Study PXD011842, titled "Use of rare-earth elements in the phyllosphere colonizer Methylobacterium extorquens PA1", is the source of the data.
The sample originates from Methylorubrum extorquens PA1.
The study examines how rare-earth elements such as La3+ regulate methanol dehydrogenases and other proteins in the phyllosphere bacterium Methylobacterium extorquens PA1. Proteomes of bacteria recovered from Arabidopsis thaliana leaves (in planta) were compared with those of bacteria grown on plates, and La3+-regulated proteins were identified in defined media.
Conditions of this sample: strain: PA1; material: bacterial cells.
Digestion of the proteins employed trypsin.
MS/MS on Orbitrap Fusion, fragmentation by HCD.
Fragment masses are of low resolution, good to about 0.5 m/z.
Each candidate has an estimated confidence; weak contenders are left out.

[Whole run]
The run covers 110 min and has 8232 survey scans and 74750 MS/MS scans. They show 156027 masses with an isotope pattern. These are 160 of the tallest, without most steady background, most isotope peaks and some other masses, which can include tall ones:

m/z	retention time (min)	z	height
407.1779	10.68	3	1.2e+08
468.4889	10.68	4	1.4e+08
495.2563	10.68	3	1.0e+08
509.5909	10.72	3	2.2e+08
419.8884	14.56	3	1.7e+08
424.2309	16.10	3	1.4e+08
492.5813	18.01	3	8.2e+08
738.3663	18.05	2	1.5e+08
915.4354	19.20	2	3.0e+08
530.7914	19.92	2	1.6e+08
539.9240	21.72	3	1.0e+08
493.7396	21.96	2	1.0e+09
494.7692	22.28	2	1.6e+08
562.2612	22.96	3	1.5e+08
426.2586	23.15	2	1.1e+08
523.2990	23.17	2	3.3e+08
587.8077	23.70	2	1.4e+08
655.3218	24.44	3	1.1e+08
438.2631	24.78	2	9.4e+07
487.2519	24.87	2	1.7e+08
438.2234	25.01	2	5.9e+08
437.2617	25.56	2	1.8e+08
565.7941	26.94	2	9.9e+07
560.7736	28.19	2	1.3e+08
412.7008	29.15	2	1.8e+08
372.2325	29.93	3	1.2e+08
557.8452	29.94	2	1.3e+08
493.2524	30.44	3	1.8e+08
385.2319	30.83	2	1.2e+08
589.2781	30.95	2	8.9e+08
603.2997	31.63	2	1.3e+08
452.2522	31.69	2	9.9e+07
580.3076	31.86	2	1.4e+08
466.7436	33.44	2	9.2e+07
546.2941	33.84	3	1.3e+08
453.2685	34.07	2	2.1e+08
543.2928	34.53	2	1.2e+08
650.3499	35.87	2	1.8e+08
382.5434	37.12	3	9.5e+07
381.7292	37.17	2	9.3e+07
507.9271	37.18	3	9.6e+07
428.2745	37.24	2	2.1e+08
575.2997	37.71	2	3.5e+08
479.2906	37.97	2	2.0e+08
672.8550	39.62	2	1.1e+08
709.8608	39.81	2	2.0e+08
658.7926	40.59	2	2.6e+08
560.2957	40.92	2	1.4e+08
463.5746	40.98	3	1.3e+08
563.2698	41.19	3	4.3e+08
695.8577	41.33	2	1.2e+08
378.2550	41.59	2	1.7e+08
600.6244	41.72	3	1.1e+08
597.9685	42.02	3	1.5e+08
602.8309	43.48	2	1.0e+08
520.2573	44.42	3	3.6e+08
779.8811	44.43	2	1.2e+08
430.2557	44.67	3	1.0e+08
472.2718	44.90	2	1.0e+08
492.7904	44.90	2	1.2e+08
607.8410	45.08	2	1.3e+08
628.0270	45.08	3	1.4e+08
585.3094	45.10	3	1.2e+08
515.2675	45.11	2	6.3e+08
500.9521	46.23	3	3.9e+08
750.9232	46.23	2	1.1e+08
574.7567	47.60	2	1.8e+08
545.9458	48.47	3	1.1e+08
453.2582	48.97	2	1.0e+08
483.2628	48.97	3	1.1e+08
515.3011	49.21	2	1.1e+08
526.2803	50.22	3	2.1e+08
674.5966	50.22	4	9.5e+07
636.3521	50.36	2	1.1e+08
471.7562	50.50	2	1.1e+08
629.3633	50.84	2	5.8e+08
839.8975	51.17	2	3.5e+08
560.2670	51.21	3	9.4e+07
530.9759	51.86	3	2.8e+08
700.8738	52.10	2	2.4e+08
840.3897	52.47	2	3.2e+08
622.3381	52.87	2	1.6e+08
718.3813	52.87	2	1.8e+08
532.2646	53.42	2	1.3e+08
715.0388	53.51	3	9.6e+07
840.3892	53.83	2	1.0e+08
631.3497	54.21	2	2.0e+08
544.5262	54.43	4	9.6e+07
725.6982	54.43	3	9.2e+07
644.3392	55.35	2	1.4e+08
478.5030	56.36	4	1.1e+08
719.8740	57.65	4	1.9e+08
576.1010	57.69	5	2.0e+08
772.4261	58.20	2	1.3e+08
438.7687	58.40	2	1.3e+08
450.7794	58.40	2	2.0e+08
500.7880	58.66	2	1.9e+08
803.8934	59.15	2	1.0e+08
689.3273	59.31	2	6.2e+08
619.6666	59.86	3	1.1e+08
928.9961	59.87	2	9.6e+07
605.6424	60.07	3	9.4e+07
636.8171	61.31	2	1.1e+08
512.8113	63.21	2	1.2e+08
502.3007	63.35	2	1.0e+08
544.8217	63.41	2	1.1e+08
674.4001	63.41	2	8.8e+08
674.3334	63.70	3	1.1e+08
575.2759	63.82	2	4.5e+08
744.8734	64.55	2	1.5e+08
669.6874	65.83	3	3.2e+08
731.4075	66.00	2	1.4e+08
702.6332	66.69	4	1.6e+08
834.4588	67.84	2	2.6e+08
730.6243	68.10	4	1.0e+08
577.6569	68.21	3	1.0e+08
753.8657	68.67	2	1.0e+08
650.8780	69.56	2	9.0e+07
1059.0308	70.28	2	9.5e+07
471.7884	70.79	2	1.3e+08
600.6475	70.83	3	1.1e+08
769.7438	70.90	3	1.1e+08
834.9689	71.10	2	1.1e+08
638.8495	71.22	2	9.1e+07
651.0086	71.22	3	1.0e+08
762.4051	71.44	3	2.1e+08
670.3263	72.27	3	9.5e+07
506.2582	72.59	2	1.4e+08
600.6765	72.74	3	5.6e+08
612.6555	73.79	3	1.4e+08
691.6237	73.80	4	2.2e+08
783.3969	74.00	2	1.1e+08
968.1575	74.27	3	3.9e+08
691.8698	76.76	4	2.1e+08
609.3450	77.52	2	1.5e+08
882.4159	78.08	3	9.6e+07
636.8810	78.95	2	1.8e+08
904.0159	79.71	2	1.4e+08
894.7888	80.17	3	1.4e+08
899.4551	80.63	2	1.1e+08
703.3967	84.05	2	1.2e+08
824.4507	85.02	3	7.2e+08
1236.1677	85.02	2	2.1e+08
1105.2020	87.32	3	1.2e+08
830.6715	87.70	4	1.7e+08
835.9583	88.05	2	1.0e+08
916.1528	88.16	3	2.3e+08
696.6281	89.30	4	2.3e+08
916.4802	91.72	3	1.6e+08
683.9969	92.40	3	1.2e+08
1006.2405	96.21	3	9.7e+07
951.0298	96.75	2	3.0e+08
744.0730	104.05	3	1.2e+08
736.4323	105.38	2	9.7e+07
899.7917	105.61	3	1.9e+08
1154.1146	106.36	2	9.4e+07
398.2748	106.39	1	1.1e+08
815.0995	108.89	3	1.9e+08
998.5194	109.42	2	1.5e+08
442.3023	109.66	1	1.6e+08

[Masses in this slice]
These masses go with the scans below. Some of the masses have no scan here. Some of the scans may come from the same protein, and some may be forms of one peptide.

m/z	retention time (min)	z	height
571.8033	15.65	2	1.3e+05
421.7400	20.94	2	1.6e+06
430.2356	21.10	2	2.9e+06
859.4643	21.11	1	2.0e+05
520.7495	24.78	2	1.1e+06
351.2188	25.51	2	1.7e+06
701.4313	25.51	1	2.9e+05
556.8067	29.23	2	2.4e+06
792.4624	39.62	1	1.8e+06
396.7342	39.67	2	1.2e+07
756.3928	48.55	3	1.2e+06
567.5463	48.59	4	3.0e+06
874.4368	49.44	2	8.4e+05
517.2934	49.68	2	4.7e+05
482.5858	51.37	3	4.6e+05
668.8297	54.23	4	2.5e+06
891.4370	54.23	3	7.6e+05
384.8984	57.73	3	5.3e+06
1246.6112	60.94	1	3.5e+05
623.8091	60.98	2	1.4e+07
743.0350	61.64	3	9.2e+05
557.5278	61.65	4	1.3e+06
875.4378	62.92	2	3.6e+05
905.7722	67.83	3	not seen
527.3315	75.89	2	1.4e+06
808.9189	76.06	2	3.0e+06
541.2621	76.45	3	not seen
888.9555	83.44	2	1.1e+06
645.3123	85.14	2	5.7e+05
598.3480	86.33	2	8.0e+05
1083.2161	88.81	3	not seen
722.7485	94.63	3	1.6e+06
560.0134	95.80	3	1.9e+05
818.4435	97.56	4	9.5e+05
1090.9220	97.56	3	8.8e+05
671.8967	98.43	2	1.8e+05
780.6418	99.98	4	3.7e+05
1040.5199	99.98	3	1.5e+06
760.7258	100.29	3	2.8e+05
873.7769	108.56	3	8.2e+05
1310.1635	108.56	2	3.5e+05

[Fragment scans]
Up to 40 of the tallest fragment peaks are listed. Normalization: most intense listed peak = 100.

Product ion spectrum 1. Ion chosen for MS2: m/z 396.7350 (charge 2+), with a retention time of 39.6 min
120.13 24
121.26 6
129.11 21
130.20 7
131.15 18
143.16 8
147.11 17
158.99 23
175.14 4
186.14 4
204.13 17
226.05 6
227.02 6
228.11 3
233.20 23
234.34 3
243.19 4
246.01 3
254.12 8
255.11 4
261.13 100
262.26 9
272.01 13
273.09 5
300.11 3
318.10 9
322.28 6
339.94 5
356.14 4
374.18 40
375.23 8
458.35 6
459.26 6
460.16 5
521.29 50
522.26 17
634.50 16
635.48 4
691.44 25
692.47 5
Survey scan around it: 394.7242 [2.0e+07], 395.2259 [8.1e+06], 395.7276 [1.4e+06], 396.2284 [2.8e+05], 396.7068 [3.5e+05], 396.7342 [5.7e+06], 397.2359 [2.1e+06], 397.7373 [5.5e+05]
Fragment assignments:
immonium F: 120.13
y1-H2O: 129.11
a2: 131.15
y1: 147.11
b2: 158.99
y2-H2O: 186.14
y2: 204.13
y3-H2O: 243.19
b3-H2O: 254.12
y3: 261.13
b3: 272.01
y4: 374.18
y4 M+1: 375.23
y5: 521.29
y5 M+1: 522.26
y6: 634.50
y6 M+1: 635.48
y7: 691.44
y7 M+1: 692.47
Proposed sequence: TGIFIGGK (confidence 99%)
Source protein: NAD(P)-dependent methylene tetrahydromethanopterin dehydrogenase (mtdB, A0A2N9ATT2, Methylorubrum extorquens)

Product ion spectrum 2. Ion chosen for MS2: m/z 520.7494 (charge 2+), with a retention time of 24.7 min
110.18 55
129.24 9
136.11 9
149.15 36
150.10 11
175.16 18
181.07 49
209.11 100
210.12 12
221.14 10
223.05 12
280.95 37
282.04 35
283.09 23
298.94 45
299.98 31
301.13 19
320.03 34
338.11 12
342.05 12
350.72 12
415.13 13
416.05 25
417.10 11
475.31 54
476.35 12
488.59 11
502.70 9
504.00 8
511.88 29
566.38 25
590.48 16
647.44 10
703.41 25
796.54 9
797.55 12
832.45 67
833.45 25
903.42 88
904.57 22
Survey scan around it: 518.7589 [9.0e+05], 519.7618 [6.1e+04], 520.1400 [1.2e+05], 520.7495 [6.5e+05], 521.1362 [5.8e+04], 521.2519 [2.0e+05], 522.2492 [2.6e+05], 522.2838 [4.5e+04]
Fragment assignments:
y1: 175.16
a2: 181.07
b2: 209.11
b3: 338.11
y3: 475.31
y3 M+1: 476.35
p-H2O++: 511.88
b5: 566.38
y5: 703.41
y6: 832.45
y6 M+1: 833.45
y7: 903.42
y7 M+1: 904.57
Proposed sequence: HAEIDWNR (confidence 99%)
Source protein: VWA domain-containing protein (KEC54_08725, A0AAX3WM68, Methylorubrum extorquens)

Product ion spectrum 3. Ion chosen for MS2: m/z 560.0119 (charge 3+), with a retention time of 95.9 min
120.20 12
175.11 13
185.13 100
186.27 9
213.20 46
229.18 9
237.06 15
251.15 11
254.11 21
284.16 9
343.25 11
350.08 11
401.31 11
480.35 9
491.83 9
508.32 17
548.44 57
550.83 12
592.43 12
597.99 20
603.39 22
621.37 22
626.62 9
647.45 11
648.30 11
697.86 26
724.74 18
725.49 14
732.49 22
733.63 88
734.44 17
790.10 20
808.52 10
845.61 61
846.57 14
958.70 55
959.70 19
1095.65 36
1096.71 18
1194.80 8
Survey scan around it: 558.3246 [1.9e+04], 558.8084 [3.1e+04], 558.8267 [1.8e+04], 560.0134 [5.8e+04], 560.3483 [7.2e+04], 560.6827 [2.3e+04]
Fragment assignments:
y1: 175.11
a2: 185.13
b2: 213.20
b3: 284.16
y3: 401.31
y9++: 548.44
y10++: 597.99
y5: 603.39
y11++: 647.45
y12++: 697.86
y6: 732.49
y13++: 733.63
y14++: 790.10
y7: 845.61
y7 M+1: 846.57
y8: 958.70
y8 M+1: 959.70
y9: 1095.65
y9 M+1: 1096.71
y10: 1194.80
Proposed sequence: VLATVVHLLETTLIR (confidence 99%)
Source protein: DNA topoisomerase (KEC54_11340, A0AAX3WKE6, Methylorubrum extorquens)

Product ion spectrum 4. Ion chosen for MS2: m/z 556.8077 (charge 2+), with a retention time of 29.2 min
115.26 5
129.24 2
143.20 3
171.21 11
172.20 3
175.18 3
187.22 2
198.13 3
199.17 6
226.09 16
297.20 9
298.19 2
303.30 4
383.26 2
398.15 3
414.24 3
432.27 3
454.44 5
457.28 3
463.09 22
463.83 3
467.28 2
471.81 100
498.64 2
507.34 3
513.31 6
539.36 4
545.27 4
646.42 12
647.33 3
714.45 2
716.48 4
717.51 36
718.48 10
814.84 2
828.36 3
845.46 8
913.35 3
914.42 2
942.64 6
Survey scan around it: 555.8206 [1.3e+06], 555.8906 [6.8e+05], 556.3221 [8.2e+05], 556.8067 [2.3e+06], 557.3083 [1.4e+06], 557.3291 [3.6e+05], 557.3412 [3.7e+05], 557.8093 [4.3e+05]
Fragment assignments:
a2: 143.20
b2: 171.21
y1: 175.18
y3: 303.30
y4: 432.27
y9-H2O++: 463.09
b5: 467.28
y9++: 471.81
y10++: 507.34
y5: 545.27
y6: 646.42
y6 M+1: 647.33
y7: 717.51
y7 M+1: 718.48
y8: 845.46
y9: 942.64
Proposed sequence: VAPQATLEGAR (confidence 99%)
Source protein: Putative inositol monophosphatase family protein (TK0001_5316, A0A2N9AX37, Methylorubrum extorquens)

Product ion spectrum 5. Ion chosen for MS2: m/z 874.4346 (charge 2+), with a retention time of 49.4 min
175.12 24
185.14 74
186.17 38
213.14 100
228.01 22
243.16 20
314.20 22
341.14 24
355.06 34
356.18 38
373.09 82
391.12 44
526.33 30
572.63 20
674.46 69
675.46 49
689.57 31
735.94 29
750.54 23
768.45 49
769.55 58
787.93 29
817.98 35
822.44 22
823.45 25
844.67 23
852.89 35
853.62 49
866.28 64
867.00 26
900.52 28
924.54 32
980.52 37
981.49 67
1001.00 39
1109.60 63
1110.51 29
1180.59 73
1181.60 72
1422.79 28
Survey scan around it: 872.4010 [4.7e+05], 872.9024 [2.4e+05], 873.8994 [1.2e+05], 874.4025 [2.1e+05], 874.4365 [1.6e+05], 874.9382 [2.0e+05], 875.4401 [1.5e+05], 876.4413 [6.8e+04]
Fragment assignments:
y1: 175.12
a2: 185.14
b2: 213.14
y3: 391.12
b9-H2O: 750.54
b9: 768.45
y17++: 817.98
y7: 822.44
p-NH3++: 866.28
y9: 980.52
y10: 1109.60
y10 M+1: 1110.51
y11: 1180.59
y15: 1422.79
Proposed sequence: LVLGGGAAEGTGC[Carbamidomethyl]TLSER (confidence 99%)
Source protein: VWA domain-containing protein (KEC54_08725, A0AAX3WM68, Methylorubrum extorquens)

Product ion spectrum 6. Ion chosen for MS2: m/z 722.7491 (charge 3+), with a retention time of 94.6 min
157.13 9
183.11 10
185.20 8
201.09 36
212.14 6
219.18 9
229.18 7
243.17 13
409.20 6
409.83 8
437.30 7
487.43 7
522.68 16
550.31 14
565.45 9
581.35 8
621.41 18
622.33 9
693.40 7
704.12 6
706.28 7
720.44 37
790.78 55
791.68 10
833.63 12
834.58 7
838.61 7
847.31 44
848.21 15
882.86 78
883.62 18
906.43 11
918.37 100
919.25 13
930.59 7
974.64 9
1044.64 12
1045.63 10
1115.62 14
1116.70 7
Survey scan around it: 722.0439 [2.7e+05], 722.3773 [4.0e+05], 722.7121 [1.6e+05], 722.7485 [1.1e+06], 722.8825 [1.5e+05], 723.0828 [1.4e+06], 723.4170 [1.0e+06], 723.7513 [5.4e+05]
Fragment assignments:
y2-H2O: 201.09
y2: 219.18
b4: 437.30
b5: 550.31
b16+++: 565.45
b6: 621.41
b6 M+1: 622.33
b20+++: 693.40
b13++: 706.28
b7: 720.44
b15++: 790.78
b16++: 847.31
b17++: 882.86
b18++: 918.37
b9: 930.59
b19++: 974.64
Proposed sequence: HGELIAVPLPLRDPALAALEA (confidence 99%)
Source protein: Putative inositol monophosphatase family protein (TK0001_5316, A0A2N9AX37, Methylorubrum extorquens)

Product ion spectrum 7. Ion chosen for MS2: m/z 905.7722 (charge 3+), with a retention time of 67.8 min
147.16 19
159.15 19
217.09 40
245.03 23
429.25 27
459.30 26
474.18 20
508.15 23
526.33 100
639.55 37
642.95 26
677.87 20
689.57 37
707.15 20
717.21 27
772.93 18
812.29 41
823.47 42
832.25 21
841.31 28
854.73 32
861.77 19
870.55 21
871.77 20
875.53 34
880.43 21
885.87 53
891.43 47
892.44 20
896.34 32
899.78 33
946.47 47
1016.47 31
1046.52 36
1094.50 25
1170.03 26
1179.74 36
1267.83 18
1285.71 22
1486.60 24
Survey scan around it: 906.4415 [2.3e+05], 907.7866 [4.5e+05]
Fragment assignments: nothing assigned
Proposed sequence: unassigned

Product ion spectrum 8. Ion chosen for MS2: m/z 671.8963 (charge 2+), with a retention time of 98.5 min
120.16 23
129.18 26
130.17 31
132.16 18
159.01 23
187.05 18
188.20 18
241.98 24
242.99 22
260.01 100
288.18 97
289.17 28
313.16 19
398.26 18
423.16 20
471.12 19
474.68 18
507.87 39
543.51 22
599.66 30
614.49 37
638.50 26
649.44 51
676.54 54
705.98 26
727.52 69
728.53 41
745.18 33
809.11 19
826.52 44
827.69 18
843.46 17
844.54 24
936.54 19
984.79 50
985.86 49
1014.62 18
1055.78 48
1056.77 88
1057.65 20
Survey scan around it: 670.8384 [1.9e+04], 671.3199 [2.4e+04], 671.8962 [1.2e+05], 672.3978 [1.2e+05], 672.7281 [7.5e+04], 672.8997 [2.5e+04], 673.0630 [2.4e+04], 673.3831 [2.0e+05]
Fragment assignments:
immonium W: 159.01
a2: 260.01
b2 or y2: 288.18
b4-H2O: 398.26
y5: 543.51
y6: 614.49
y7: 727.52
y7 M+1: 728.53
y8: 826.52
y8 M+1: 827.69
y10: 984.79
y11: 1055.78
Proposed sequence: TWAGTVLAALALR (confidence 99%)
Source protein: DNA topoisomerase (KEC54_11340, A0AAX3WKE6, Methylorubrum extorquens)

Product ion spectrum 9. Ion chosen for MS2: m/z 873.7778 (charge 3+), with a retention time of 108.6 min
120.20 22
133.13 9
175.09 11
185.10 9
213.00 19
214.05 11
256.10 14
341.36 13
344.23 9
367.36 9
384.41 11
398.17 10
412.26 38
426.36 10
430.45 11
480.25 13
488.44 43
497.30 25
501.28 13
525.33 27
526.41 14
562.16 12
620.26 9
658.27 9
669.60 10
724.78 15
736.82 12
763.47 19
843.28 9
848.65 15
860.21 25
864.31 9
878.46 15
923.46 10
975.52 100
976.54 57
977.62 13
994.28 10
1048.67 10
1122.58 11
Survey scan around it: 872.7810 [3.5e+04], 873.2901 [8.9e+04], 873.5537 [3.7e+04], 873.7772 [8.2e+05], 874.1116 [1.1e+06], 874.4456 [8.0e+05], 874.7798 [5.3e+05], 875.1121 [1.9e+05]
Fragment assignments:
immonium F: 120.20
y1: 175.09
b2: 185.10
b3: 256.10
y3-H2O or a4: 341.36
y4-H2O: 412.26
b5: 426.36
y4: 430.45
y9++: 488.44
y5: 501.28
b6: 525.33
y13++: 724.78
y7: 763.47
y8: 878.46
y9: 975.52
y9 M+1: 976.54
y10: 1122.58
Proposed sequence: LAALGVPAFAC[Carbamidomethyl]TPDLFPDMMAAAIR (confidence 99%)
Source protein: VWA domain-containing protein (KEC54_08725, A0AAX3WM68, Methylorubrum extorquens)

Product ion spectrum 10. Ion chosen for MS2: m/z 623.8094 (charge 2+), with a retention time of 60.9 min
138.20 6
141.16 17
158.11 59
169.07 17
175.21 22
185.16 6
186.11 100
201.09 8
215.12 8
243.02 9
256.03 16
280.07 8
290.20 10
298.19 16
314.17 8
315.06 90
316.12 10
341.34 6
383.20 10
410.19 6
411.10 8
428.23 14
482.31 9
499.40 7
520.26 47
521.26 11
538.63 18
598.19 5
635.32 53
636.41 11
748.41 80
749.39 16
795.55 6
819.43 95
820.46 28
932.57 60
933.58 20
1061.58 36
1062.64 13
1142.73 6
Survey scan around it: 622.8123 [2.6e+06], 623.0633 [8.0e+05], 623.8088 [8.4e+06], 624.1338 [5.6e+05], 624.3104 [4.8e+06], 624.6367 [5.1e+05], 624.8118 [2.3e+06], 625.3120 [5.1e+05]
Fragment assignments:
a2: 158.11
b2-NH3: 169.07
y1: 175.21
b2: 186.11
y2: 290.20
b3-NH3: 298.19
b3: 315.06
b4-NH3: 411.10
b4: 428.23
b5-NH3: 482.31
b5: 499.40
y4: 520.26
y4 M+1: 521.26
y5: 635.32
y5 M+1: 636.41
y6: 748.41
y6 M+1: 749.39
y7: 819.43
y7 M+1: 820.46
y8: 932.57
y8 M+1: 933.58
y9: 1061.58
y9 M+1: 1062.64
Proposed sequence: NAELALDMVDR (confidence 99%)
Source protein: NAD(P)-dependent methylene tetrahydromethanopterin dehydrogenase (mtdB, A0A2N9ATT2, Methylorubrum extorquens)

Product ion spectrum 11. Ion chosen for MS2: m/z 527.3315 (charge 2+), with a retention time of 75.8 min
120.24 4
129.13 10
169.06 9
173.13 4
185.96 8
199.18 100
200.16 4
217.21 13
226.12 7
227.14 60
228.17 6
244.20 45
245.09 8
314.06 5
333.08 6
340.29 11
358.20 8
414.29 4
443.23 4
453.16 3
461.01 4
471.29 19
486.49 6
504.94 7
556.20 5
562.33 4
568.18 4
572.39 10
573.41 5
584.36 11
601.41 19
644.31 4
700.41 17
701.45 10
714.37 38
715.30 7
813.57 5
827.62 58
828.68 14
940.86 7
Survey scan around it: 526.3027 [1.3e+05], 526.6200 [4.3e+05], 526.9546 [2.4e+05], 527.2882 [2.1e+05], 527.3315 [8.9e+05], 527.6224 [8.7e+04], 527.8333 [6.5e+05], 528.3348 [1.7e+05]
Fragment assignments:
y1-H2O: 129.13
a2: 199.18
y2-H2O: 226.12
b2: 227.14
y2: 244.20
b3: 340.29
y7++: 414.29
y4: 486.49
y5-NH3: 584.36
y5: 601.41
y6: 714.37
y6 M+1: 715.30
y7: 827.62
y7 M+1: 828.68
Proposed sequence: ILILDEIPK (confidence 99%)
Source protein: AMP-binding protein (KEC54_12170, A0AAX3WL43, Methylorubrum extorquens)

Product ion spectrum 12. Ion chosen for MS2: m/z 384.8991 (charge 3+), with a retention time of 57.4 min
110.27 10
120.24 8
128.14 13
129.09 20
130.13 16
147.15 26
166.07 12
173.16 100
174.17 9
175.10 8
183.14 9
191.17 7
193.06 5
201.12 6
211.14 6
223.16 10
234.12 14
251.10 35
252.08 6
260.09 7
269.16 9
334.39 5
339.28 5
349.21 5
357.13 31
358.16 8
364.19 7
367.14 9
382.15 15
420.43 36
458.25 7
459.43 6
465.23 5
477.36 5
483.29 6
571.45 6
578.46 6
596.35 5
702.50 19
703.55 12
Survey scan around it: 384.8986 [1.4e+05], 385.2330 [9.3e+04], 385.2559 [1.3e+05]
Fragment assignments:
immonium H: 110.27
y1-H2O: 129.09
y1: 147.15
a2: 173.16
b2-H2O: 183.14
b2: 201.12
y2: 260.09
y3: 357.13
y3 M+1: 358.16
y7++: 420.43
y4: 458.25
y5: 571.45
y6: 702.50
Proposed sequence: SILHMLTPLK (confidence 99%)
Source protein: NAD(P)-dependent methylene tetrahydromethanopterin dehydrogenase (mtdB, A0A2N9ATT2, Methylorubrum extorquens)

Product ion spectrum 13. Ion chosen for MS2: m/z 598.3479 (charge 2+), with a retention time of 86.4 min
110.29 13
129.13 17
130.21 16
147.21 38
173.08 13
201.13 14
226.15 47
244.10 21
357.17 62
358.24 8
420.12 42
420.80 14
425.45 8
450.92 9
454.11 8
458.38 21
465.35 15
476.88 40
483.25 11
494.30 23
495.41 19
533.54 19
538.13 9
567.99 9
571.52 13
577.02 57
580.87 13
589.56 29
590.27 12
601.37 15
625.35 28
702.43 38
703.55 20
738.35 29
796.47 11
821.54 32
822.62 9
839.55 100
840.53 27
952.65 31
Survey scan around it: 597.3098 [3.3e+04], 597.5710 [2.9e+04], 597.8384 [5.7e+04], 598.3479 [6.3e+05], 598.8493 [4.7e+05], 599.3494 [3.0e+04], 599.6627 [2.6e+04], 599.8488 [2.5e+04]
Against scan 12, the neutral mass is about 43.01 Da heavier. The peaks in common include scan 12's y1, y4, y5 and y6. Shifted by that mass: scan 12's b2 to 244.10.
Fragment assignments:
immonium H: 110.29
y1-H2O: 129.13
y1: 147.21
b2-H2O: 226.15
b2: 244.10
b3 or y3: 357.17
y7++ or b7++: 420.12
y4: 458.38
y8++: 476.88
b4: 494.30
y9++: 533.54
y5: 571.52
p-H2O++: 589.56
b5: 625.35
y6: 702.43
y6 M+1: 703.55
b6: 738.35
y7: 839.55
y7 M+1: 840.53
y8: 952.65
Proposed sequence: [Carbamyl]-SILHMLTPLK (confidence 80%)
Source protein: NAD(P)-dependent methylene tetrahydromethanopterin dehydrogenase (mtdB, A0A2N9ATT2, Methylorubrum extorquens), if the peptide is right

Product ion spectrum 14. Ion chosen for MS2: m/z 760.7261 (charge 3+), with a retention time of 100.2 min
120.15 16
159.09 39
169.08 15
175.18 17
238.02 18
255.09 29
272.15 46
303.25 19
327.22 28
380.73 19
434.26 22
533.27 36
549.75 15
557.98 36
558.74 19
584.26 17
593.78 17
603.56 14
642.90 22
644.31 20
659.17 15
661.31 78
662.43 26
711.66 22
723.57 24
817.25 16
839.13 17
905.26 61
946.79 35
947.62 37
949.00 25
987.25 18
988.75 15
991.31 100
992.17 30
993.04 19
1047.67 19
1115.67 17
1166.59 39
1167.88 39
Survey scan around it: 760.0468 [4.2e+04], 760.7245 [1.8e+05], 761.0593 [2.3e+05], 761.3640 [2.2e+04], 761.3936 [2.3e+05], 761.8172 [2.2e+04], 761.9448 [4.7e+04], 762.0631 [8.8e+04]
Fragment assignments:
immonium F: 120.15
immonium W: 159.09
y1: 175.18
a2: 272.15
y2: 303.25
y6++: 380.73
y3: 434.26
y4: 533.27
y10++: 557.98
b9++: 584.26
y5-NH3: 644.31
y5: 661.31
y5 M+1: 662.43
b12++: 711.66
y15++: 905.26
y17++: 991.31
y18++: 1047.67
b9: 1166.59
Proposed sequence: WLGDIRDYFPASVVQVMQR (confidence 99%)
Source protein: VWA domain-containing protein (KEC54_08725, A0AAX3WM68, Methylorubrum extorquens)

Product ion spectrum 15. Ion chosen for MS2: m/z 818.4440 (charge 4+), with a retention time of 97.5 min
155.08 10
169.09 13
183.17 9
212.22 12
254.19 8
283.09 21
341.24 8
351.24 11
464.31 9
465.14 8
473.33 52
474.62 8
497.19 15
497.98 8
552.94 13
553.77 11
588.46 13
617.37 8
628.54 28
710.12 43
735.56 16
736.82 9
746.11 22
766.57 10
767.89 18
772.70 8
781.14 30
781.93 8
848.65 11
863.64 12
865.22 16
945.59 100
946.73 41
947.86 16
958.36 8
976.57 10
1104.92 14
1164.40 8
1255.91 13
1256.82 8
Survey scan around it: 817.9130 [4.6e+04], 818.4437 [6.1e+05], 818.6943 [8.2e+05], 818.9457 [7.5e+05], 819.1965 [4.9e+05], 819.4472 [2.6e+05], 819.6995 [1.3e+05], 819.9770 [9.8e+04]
Fragment assignments:
b2: 169.09
y3-H2O: 341.24
y8++: 473.33
b10++: 552.94
b11++: 588.46
y12++: 628.54
b14++: 710.12
y6: 735.56
b16++: 781.14
y7: 848.65
b8: 863.64
b18++: 865.22
y8: 945.59
y8 M+1: 946.73
b9: 976.57
b10: 1104.92
y12: 1255.91
y12 M+1: 1256.82
Proposed sequence: PATTLHELIQAGADAAPALSSPGGVPLTFQALR (confidence 90%)
Source protein: AMP-binding protein (KEC54_12170, A0AAX3WL43, Methylorubrum extorquens)

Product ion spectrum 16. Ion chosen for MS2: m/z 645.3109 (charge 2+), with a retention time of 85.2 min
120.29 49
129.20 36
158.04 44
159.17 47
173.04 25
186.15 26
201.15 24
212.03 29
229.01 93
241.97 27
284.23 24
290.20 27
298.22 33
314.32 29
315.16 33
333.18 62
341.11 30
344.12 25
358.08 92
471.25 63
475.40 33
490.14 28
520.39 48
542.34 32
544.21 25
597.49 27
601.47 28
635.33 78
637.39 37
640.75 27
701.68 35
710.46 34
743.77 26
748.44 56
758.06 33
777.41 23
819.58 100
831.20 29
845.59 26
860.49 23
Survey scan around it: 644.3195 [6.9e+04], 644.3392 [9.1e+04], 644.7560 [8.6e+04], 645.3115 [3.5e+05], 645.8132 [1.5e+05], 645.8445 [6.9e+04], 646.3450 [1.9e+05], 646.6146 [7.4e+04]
Compared with scan 10, the neutral mass is about 43.00 Da heavier. The peaks in common include scan 10's y2, y4, y5, y6 and y7. Shifted by that mass: scan 10's b2 to 229.01, b3 to 358.08, b4 to 471.25, b5 to 542.34.
Fragment assignments:
b1: 158.04
a2: 201.15
b2-NH3: 212.03
b2: 229.01
y2: 290.20
b3-NH3: 341.11
b3: 358.08
b4: 471.25
y4: 520.39
b5: 542.34
y5: 635.33
y6: 748.44
y7: 819.58
Proposed sequence: [Carbamyl]-NAELALDMVDR (confidence 90%)
Source protein: NAD(P)-dependent methylene tetrahydromethanopterin dehydrogenase (mtdB, A0A2N9ATT2, Methylorubrum extorquens)

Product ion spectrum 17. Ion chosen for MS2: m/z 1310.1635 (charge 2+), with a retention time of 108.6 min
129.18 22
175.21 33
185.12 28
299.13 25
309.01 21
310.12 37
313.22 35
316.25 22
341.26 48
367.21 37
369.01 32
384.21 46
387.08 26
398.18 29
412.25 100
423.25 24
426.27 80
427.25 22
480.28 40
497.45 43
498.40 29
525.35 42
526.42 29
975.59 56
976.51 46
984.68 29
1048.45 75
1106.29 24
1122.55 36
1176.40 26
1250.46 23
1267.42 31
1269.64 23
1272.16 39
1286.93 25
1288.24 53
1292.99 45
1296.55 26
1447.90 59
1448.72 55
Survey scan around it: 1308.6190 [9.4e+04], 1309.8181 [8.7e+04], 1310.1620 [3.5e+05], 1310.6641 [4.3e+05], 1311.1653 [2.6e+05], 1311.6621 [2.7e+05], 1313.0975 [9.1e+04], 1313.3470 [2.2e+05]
The same neutral mass as scan 9, in a different charge state and at about the same time. Recurring here: that scan's b2, b5, b6, y1, y9 and y10.
Fragment assignments:
y1: 175.21
b2: 185.12
y3-H2O or a4: 341.26
b4: 369.01
a5: 398.18
y4-H2O: 412.25
b5: 426.27
b5 M+1: 427.25
a6: 497.45
b6: 525.35
y9: 975.59
y19++: 1048.45
y10: 1122.55
b13: 1269.64
y13: 1447.90
y13 M+1: 1448.72
Proposed sequence: LAALGVPAFAC[Carbamidomethyl]TPDLFPDMMAAAIR (confidence 90%)
Source protein: VWA domain-containing protein (KEC54_08725, A0AAX3WM68, Methylorubrum extorquens)

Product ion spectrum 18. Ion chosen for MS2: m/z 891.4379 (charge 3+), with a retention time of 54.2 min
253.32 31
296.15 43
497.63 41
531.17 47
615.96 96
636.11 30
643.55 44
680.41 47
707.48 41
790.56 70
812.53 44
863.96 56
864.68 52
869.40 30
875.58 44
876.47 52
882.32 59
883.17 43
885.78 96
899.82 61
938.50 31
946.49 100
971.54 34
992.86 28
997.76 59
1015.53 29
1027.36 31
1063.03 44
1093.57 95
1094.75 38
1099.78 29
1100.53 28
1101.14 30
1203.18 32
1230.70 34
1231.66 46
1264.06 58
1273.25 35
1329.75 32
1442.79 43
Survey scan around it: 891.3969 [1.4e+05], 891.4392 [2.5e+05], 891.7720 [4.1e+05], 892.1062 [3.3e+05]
Fragment assignments:
y5: 531.17
b6: 680.41
b15++: 790.56
b16++: 863.96
y9: 875.58
p-H2O+++: 885.78
b17++: 899.82
y10: 946.49
b19++: 992.86
y11: 1093.57
y11 M+1: 1094.75
b22++: 1099.78
y12: 1230.70
b25++: 1264.06
b13: 1329.75
b14: 1442.79
Proposed sequence: LRPTPDEGAGSFTLHFAGESAGPTEK (confidence 85%)
Source protein: AMP-binding protein (KEC54_12170, A0AAX3WL43, Methylorubrum extorquens)

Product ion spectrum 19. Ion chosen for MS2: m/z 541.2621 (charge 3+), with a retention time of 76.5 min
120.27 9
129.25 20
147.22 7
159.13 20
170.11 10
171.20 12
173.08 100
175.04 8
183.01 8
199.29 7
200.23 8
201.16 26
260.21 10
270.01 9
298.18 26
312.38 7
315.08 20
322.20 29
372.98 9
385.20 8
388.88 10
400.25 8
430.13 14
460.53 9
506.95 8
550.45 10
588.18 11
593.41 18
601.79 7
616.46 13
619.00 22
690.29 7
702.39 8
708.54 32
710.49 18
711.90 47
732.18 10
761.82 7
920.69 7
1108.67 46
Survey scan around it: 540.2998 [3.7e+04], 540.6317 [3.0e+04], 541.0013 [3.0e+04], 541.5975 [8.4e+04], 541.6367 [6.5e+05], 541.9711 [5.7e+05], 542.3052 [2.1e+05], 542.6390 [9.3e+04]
Fragment assignments:
immonium F: 120.27
y1: 175.04
y2: 322.20
b7++: 400.25
y4: 550.45
b10++: 593.41
b6: 702.39
y5: 710.49
y7: 920.69
Proposed sequence: MLEAQEPLC[Carbamidomethyl]LDFR (confidence 90%)
Source protein: NAD(P)-dependent methylene tetrahydromethanopterin dehydrogenase (mtdB, A0A2N9ATT2, Methylorubrum extorquens)

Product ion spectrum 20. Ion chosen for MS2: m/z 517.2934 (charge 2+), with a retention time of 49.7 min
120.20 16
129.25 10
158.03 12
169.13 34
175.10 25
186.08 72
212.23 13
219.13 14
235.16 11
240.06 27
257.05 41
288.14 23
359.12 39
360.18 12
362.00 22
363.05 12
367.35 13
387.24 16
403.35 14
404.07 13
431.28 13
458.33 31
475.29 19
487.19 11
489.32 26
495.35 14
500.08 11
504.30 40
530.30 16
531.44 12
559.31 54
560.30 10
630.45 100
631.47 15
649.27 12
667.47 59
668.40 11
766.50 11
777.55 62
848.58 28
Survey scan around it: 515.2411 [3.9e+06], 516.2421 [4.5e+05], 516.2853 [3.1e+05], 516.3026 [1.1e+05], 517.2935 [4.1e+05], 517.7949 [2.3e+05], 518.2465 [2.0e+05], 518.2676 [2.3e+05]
Fragment assignments:
immonium F: 120.20
a2 or y1-NH3: 158.03
b2-NH3: 169.13
y1: 175.10
b2: 186.08
b3-NH3: 240.06
b3: 257.05
y2: 288.14
y3 or b4-NH3: 387.24
b4: 404.07
y4: 458.33
b5: 475.29
y5: 559.31
y5 M+1: 560.30
y6: 630.45
y6 M+1: 631.47
y7: 777.55
y8: 848.58
Proposed sequence: ANAFATAVLR (confidence 99%)
Source protein: Uncharacterized protein (KEC54_13575, A0AAX3WQ27, Methylorubrum extorquens)

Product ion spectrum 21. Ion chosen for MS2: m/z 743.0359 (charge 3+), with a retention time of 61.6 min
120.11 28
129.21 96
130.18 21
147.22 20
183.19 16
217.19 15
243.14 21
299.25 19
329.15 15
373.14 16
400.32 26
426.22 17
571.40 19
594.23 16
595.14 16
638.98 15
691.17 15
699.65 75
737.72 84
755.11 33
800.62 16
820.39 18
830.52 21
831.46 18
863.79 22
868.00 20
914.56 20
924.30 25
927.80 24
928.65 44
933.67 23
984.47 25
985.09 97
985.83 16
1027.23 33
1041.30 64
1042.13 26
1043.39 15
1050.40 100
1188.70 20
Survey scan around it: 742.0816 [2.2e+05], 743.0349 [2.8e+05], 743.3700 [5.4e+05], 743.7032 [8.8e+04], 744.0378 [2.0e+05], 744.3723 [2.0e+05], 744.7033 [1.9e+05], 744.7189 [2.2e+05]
Fragment assignments:
immonium F: 120.11
y1-H2O: 129.21
y1: 147.22
y6++: 400.32
y9++: 594.23
y11++: 699.65
y12-H2O++: 755.11
b7: 830.52
y14++: 863.79
y7: 914.56
b15++: 924.30
y16++: 984.47
b17++: 1041.30
y17++: 1050.40
Proposed sequence: KMLEAQEPLC[Carbamidomethyl]LDFRDAYK (confidence 99%)
Source protein: NAD(P)-dependent methylene tetrahydromethanopterin dehydrogenase (mtdB, A0A2N9ATT2, Methylorubrum extorquens)

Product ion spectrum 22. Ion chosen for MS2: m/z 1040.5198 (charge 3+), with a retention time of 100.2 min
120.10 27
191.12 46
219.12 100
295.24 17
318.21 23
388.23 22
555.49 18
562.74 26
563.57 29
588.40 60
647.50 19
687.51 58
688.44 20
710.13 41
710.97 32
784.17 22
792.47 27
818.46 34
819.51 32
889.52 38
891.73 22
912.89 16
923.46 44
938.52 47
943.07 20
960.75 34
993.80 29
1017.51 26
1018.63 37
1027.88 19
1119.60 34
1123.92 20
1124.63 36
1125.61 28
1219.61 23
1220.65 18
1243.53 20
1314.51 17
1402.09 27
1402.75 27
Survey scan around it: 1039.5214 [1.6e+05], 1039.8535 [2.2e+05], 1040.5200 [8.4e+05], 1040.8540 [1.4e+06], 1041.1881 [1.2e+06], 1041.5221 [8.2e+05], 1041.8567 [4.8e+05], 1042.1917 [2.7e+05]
Fragment assignments:
immonium F: 120.10
a2: 191.12
b2: 219.12
b3: 318.21
y3: 388.23
y5: 588.40
y6: 687.51
y6 M+1: 688.44
y7: 818.46
y8: 889.52
y10: 1017.51
y22++: 1124.63
y12: 1219.61
y12 M+1: 1220.65
y27++: 1402.09
Proposed sequence: AFVPPFVNHVFADPAGSFTTGAAMVAEVNR (confidence 90%)
Source protein: NAD(P)-dependent methylene tetrahydromethanopterin dehydrogenase (mtdB, A0A2N9ATT2, Methylorubrum extorquens)

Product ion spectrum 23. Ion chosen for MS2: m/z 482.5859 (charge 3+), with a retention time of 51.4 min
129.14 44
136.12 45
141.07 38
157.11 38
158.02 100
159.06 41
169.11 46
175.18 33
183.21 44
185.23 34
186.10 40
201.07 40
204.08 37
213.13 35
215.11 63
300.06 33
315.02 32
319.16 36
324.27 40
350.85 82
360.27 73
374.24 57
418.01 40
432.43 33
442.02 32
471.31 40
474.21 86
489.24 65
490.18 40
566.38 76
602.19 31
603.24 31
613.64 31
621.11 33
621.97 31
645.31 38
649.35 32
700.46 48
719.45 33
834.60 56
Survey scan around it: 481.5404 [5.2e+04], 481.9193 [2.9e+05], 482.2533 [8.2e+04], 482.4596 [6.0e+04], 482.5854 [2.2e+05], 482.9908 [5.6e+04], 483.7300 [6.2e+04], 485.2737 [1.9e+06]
Against scan 10, the neutral mass is about 199.13 Da heavier. The peaks in common include scan 10's b2 and b3. Moved by the same mass: scan 10's y1 to 374.24 (y3 here), y2 to 489.24 (y4 here), y4 to 719.45 (y6 here), y5 to 834.60 (y7 here).
Fragment assignments:
y1-H2O: 129.14
a2: 158.02
b2: 186.10
b3: 315.02
y6++: 360.27
y3: 374.24
y7++: 418.01
y8++: 474.21
y4: 489.24
y10++: 566.38
y6: 719.45
y7: 834.60
Proposed sequence: NAELALDMVDRAK (confidence 99%)
Source protein: NAD(P)-dependent methylene tetrahydromethanopterin dehydrogenase (mtdB, A0A2N9ATT2, Methylorubrum extorquens)

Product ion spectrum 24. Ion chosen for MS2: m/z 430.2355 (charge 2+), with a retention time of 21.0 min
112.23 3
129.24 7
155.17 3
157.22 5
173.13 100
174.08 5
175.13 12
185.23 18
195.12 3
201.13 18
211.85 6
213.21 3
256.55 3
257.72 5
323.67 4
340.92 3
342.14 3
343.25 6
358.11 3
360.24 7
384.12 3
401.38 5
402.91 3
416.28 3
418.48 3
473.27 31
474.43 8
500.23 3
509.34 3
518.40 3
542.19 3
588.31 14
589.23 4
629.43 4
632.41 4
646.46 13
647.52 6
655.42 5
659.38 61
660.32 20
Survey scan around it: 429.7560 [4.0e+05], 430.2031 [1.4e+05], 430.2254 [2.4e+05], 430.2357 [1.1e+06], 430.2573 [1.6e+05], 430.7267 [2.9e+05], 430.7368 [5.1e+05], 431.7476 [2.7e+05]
Fragment assignments:
a2: 173.13
y1: 175.13
b2: 201.13
y3: 360.24
y4: 473.27
y4 M+1: 474.43
b5: 500.23
y5: 588.31
y5 M+1: 589.23
y6: 659.38
y6 M+1: 660.32
Proposed sequence: TVADLNAR (confidence 99%)
Source protein: AMP-binding protein (KEC54_12170, A0AAX3WL43, Methylorubrum extorquens)

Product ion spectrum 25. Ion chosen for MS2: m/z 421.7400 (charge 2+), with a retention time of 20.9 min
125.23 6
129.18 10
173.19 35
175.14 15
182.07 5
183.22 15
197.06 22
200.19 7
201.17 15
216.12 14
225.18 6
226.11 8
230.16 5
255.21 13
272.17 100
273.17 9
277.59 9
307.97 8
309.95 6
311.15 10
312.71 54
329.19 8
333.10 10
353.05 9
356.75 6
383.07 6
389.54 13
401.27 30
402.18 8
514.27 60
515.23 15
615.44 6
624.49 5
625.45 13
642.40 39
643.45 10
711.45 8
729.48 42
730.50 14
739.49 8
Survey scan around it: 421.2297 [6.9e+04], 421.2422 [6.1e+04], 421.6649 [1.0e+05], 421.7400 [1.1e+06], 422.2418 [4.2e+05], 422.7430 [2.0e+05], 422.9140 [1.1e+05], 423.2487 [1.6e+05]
Fragment assignments:
a2: 173.19
y1: 175.14
b2-H2O: 183.22
b2: 201.17
y2-NH3: 255.21
y2: 272.17
b3-H2O: 311.15
b3: 329.19
y3: 401.27
y3 M+1: 402.18
y4: 514.27
y4 M+1: 515.23
y5-H2O: 624.49
y5: 642.40
y5 M+1: 643.45
y6-H2O: 711.45
y6: 729.48
y6 M+1: 730.50
Proposed sequence: LSQIEPR (confidence 99%)
Source protein: Putative inositol monophosphatase family protein (TK0001_5316, A0A2N9AX37, Methylorubrum extorquens)

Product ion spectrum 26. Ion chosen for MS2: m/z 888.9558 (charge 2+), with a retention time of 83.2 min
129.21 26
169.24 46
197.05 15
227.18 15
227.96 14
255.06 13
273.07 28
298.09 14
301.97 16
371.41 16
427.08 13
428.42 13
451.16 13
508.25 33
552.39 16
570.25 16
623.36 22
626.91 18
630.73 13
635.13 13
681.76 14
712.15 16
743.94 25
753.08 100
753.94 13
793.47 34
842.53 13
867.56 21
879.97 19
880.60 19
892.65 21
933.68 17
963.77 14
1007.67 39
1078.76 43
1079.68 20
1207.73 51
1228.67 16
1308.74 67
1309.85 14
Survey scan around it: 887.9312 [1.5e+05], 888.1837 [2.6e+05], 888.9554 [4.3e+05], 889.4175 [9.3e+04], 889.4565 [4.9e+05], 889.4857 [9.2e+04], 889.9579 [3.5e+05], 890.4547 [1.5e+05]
Fragment assignments:
b2 or y1-H2O: 129.21
b4-H2O: 255.06
b4: 273.07
b6-H2O: 451.16
y4: 508.25
b7-H2O: 552.39
b7: 570.25
y5: 623.36
y14++: 753.08
y7: 793.47
b10-H2O: 867.56
p-H2O++: 879.97
y8: 892.65
y9: 1007.67
y10: 1078.76
y10 M+1: 1079.68
y11: 1207.73
y12: 1308.74
y12 M+1: 1309.85
Proposed sequence: AGGSPVTEADVAVDTFLK (confidence 99%)
Source protein: Putative inositol monophosphatase family protein (TK0001_5316, A0A2N9AX37, Methylorubrum extorquens)

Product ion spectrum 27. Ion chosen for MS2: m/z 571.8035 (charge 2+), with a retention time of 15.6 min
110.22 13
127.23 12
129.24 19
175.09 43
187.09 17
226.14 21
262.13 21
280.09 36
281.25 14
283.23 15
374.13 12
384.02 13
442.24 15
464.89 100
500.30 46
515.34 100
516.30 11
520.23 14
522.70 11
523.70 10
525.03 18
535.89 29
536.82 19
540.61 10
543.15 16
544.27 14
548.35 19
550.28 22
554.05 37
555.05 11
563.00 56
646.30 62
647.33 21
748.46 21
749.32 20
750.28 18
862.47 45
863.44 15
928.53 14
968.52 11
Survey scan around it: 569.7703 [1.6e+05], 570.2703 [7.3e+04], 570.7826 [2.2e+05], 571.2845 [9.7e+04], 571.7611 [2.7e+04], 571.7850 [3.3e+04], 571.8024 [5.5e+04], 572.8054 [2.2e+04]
Fragment assignments:
y1: 175.09
a2: 187.09
y8++: 464.89
y9++: 515.34
p-H2O++: 563.00
y5: 646.30
y5 M+1: 647.33
y8: 928.53
b9: 968.52
Proposed sequence: ITGPKPMQDR (confidence 90%)
Source protein: Putative inositol monophosphatase family protein (TK0001_5316, A0A2N9AX37, Methylorubrum extorquens)

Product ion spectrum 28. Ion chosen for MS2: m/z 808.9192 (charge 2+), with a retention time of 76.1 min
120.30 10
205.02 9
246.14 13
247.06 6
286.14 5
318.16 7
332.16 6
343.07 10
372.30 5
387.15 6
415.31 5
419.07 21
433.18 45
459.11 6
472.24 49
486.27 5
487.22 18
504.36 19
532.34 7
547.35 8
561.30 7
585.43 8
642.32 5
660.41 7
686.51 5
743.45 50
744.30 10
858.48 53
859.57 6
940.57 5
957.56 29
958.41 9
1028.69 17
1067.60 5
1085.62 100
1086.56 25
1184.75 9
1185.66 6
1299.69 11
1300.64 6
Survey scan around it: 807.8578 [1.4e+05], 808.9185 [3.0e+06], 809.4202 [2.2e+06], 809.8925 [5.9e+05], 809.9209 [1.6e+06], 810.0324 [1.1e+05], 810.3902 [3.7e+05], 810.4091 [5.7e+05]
Fragment assignments:
b2: 205.02
y2: 246.14
b3: 318.16
b4-H2O: 415.31
b4: 433.18
y4: 472.24
a5: 504.36
b5: 532.34
a6: 561.30
y5: 585.43
b7-H2O: 642.32
b7: 660.41
y6: 686.51
y7: 743.45
y7 M+1: 744.30
y8: 858.48
y8 M+1: 859.57
y9-NH3: 940.57
y9: 957.56
y9 M+1: 958.41
y10: 1028.69
y11-H2O: 1067.60
y11: 1085.62
y11 M+1: 1086.56
y12: 1184.75
y12 M+1: 1185.66
y13: 1299.69
y13 M+1: 1300.64
Proposed sequence: FGIDVGAVDGTLPEAR (confidence 99%)
Source protein: NAD(P)-dependent methylene tetrahydromethanopterin dehydrogenase (mtdB, A0A2N9ATT2, Methylorubrum extorquens)

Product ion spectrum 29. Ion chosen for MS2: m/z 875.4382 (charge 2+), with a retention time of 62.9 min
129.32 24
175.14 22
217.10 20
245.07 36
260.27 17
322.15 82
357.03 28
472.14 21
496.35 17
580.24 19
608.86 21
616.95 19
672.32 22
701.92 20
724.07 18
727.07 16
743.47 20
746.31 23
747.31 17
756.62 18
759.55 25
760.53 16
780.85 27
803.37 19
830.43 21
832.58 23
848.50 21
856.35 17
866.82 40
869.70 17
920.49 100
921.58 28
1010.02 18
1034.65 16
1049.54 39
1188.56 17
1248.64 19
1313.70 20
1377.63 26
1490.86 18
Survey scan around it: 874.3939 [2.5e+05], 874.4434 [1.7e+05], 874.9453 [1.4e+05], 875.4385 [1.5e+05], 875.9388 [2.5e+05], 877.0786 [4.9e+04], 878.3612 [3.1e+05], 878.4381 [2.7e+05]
Compared with scan 19, the neutral mass is about 128.10 Da heavier. Recurring here: scan 19's y1, y2 and y7. Shifted by that mass: that scan's b6 to 830.43 (b7 here).
Fragment assignments:
y1: 175.14
b2: 260.27
y2: 322.15
b7: 830.43
p-H2O++: 866.82
y7: 920.49
y7 M+1: 921.58
y8: 1049.54
y10: 1248.64
b11: 1313.70
y11: 1377.63
y12: 1490.86
Proposed sequence: KMLEAQEPLC[Carbamidomethyl]LDFR (confidence 99%)
Source protein: NAD(P)-dependent methylene tetrahydromethanopterin dehydrogenase (mtdB, A0A2N9ATT2, Methylorubrum extorquens)

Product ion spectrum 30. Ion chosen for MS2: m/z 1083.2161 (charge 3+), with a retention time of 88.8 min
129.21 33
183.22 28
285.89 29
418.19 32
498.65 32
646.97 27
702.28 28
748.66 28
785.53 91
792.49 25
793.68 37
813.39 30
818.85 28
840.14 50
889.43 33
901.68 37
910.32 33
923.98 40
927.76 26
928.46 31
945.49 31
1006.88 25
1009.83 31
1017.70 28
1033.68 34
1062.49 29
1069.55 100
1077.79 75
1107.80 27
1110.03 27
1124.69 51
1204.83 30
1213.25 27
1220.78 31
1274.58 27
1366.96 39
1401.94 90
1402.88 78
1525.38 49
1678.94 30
Against scan 22, this peptide measures about 128.09 Da heavier. Recurring here: that scan's y8, y10, y22++ and y27++.
Fragment assignments:
b2-NH3: 183.22
b14++: 785.53
y17++: 840.14
y8: 889.43
y20++ or b19-NH3++: 1006.88
y10: 1017.70
y22++: 1124.69
y27++: 1401.94
y17: 1678.94
Proposed sequence: KAFVPPFVNHVFADPAGSFTTGAAMVAEVNR (confidence 90%)
Source protein: NAD(P)-dependent methylene tetrahydromethanopterin dehydrogenase (mtdB, A0A2N9ATT2, Methylorubrum extorquens)

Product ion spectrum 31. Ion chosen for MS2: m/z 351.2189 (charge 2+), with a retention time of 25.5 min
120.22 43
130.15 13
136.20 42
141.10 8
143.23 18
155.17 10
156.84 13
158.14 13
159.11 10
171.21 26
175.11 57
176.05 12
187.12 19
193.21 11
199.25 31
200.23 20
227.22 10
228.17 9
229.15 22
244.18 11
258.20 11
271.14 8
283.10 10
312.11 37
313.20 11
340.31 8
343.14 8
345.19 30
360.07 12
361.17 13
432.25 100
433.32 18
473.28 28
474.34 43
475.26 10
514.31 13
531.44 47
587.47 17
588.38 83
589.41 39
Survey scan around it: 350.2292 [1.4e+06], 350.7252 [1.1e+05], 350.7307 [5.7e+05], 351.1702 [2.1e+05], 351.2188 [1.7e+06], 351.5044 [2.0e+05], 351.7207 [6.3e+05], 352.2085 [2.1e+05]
Fragment assignments:
a2: 143.23
y1-NH3: 158.14
b2: 171.21
y1: 175.11
y2-NH3: 229.15
y3: 345.19
y4: 432.25
y4 M+1: 433.32
y5-NH3: 514.31
y5: 531.44
y6: 588.38
y6 M+1: 589.41
Proposed sequence: LGVSVAR (confidence 90%)
Source protein: AMP-binding protein (KEC54_12170, A0AAX3WL43, Methylorubrum extorquens)

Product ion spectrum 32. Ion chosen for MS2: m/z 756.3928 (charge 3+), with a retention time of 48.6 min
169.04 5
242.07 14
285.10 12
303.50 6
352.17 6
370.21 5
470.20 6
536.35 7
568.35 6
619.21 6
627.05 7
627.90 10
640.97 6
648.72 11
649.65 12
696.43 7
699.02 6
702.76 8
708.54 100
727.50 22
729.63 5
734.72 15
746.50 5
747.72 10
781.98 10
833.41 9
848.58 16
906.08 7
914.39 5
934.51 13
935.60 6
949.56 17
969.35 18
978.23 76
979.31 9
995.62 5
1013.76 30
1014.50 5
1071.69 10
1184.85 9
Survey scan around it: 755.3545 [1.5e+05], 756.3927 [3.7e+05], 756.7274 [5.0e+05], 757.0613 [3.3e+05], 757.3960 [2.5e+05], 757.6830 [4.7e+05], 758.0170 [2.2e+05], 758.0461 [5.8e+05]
Fragment assignments:
b3: 242.07
a4: 285.10
b5-H2O: 352.17
b5: 370.21
y4-NH3: 470.20
y10++: 536.35
y13++: 699.02
y21+++: 708.54
y22+++: 727.50
y14++: 734.72
y7: 746.50
y15-H2O++: 781.98
y8: 833.41
y16++: 848.58
y17++: 906.08
y9: 934.51
y9 M+1: 935.60
y18++: 949.56
y19-H2O++ or y19-NH3++: 969.35
y19++: 978.23
y20++: 1013.76
y10: 1071.69
y11: 1184.85
Proposed sequence: SGPAGSDDIALVLHTSGTTSRPK (confidence 99%)
Source protein: AMP-binding protein (KEC54_12170, A0AAX3WL43, Methylorubrum extorquens)

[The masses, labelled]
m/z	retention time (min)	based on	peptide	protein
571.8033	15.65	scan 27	ITGPKPMQDR	Putative inositol monophosphatase family protein (A0A2N9AX37)
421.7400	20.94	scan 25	LSQIEPR	Putative inositol monophosphatase family protein (A0A2N9AX37)
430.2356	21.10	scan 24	TVADLNAR	AMP-binding protein (A0AAX3WL43)
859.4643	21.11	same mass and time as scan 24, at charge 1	TVADLNAR	AMP-binding protein (A0AAX3WL43)
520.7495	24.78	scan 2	HAEIDWNR	VWA domain-containing protein (A0AAX3WM68)
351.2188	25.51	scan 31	LGVSVAR	AMP-binding protein (A0AAX3WL43)
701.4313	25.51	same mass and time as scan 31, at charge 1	LGVSVAR	AMP-binding protein (A0AAX3WL43)
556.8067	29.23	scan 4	VAPQATLEGAR	Putative inositol monophosphatase family protein (A0A2N9AX37)
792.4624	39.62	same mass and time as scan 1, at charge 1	TGIFIGGK	mtdB
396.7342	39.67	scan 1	TGIFIGGK	mtdB
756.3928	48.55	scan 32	SGPAGSDDIALVLHTSGTTSRPK	AMP-binding protein (A0AAX3WL43)
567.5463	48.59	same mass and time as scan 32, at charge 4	SGPAGSDDIALVLHTSGTTSRPK	AMP-binding protein (A0AAX3WL43)
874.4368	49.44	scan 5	LVLGGGAAEGTGC[Carbamidomethyl]TLSER	VWA domain-containing protein (A0AAX3WM68)
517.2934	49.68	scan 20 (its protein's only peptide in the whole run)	ANAFATAVLR	Uncharacterized protein (A0AAX3WQ27) (rests on one peptide)
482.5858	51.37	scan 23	NAELALDMVDRAK	mtdB
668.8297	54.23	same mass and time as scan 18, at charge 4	LRPTPDEGAGSFTLHFAGESAGPTEK	AMP-binding protein (A0AAX3WL43)
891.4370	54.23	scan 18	LRPTPDEGAGSFTLHFAGESAGPTEK	AMP-binding protein (A0AAX3WL43)
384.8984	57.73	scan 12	SILHMLTPLK	mtdB
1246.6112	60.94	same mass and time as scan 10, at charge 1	NAELALDMVDR	mtdB
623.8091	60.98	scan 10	NAELALDMVDR	mtdB
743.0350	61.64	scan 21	KMLEAQEPLC[Carbamidomethyl]LDFRDAYK	mtdB
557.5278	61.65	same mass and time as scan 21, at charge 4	KMLEAQEPLC[Carbamidomethyl]LDFRDAYK	mtdB
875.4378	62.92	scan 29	KMLEAQEPLC[Carbamidomethyl]LDFR	mtdB
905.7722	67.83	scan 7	not assigned	-
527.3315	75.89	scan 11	ILILDEIPK	AMP-binding protein (A0AAX3WL43)
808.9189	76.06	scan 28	FGIDVGAVDGTLPEAR	mtdB
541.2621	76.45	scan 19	MLEAQEPLC[Carbamidomethyl]LDFR	mtdB
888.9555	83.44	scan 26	AGGSPVTEADVAVDTFLK	Putative inositol monophosphatase family protein (A0A2N9AX37)
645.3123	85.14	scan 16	[Carbamyl]-NAELALDMVDR	mtdB
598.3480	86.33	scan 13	[Carbamyl]-SILHMLTPLK (uncertain)	mtdB, if the peptide is right
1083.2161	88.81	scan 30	KAFVPPFVNHVFADPAGSFTTGAAMVAEVNR	mtdB
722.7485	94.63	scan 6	HGELIAVPLPLRDPALAALEA	Putative inositol monophosphatase family protein (A0A2N9AX37)
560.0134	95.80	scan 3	VLATVVHLLETTLIR	DNA topoisomerase (A0AAX3WKE6)
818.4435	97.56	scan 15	PATTLHELIQAGADAAPALSSPGGVPLTFQALR	AMP-binding protein (A0AAX3WL43)
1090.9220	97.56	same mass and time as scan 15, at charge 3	PATTLHELIQAGADAAPALSSPGGVPLTFQALR	AMP-binding protein (A0AAX3WL43)
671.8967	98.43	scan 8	TWAGTVLAALALR	DNA topoisomerase (A0AAX3WKE6)
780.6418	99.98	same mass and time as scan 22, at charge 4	AFVPPFVNHVFADPAGSFTTGAAMVAEVNR	mtdB
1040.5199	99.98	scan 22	AFVPPFVNHVFADPAGSFTTGAAMVAEVNR	mtdB
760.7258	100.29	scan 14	WLGDIRDYFPASVVQVMQR	VWA domain-containing protein (A0AAX3WM68)
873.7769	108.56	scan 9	LAALGVPAFAC[Carbamidomethyl]TPDLFPDMMAAAIR	VWA domain-containing protein (A0AAX3WM68)
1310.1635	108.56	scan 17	LAALGVPAFAC[Carbamidomethyl]TPDLFPDMMAAAIR	VWA domain-containing protein (A0AAX3WM68)

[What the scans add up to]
- Scans 1, 10, 12, 16, 19, 21, 22, 23, 28, 29 and 30: 10 peptides of NAD(P)-dependent methylene tetrahydromethanopterin dehydrogenase (mtdB, A0A2N9ATT2, Methylorubrum extorquens). These scans cover residues 4-13, 61-112, 173-188 and 273-290 of its 297 residues. Scan 13 may belong here too.
- Scans 2, 5, 9, 14 and 17: 4 peptides of VWA domain-containing protein (KEC54_08725, A0AAX3WM68, Methylorubrum extorquens). These scans cover residues 14-31, 61-79, 163-170 and 341-365 of its 387 residues.
- Scans 3 and 8: 2 peptides of DNA topoisomerase (KEC54_11340, A0AAX3WKE6, Methylorubrum extorquens). These scans cover residues 141-155 and 258-270 of its 400 residues.
- Scans 4, 6, 25, 26 and 27: 5 peptides of Putative inositol monophosphatase family protein (TK0001_5316, A0A2N9AX37, Methylorubrum extorquens). These scans cover residues 64-81, 84-90, 172-192 and 272-292 of its 292 residues.
- Scans 11, 15, 18, 24, 31 and 32: 6 peptides of AMP-binding protein (KEC54_12170, A0AAX3WL43, Methylorubrum extorquens). These scans cover residues 20-52, 58-65, 137-192 and 500-508 of its 526 residues.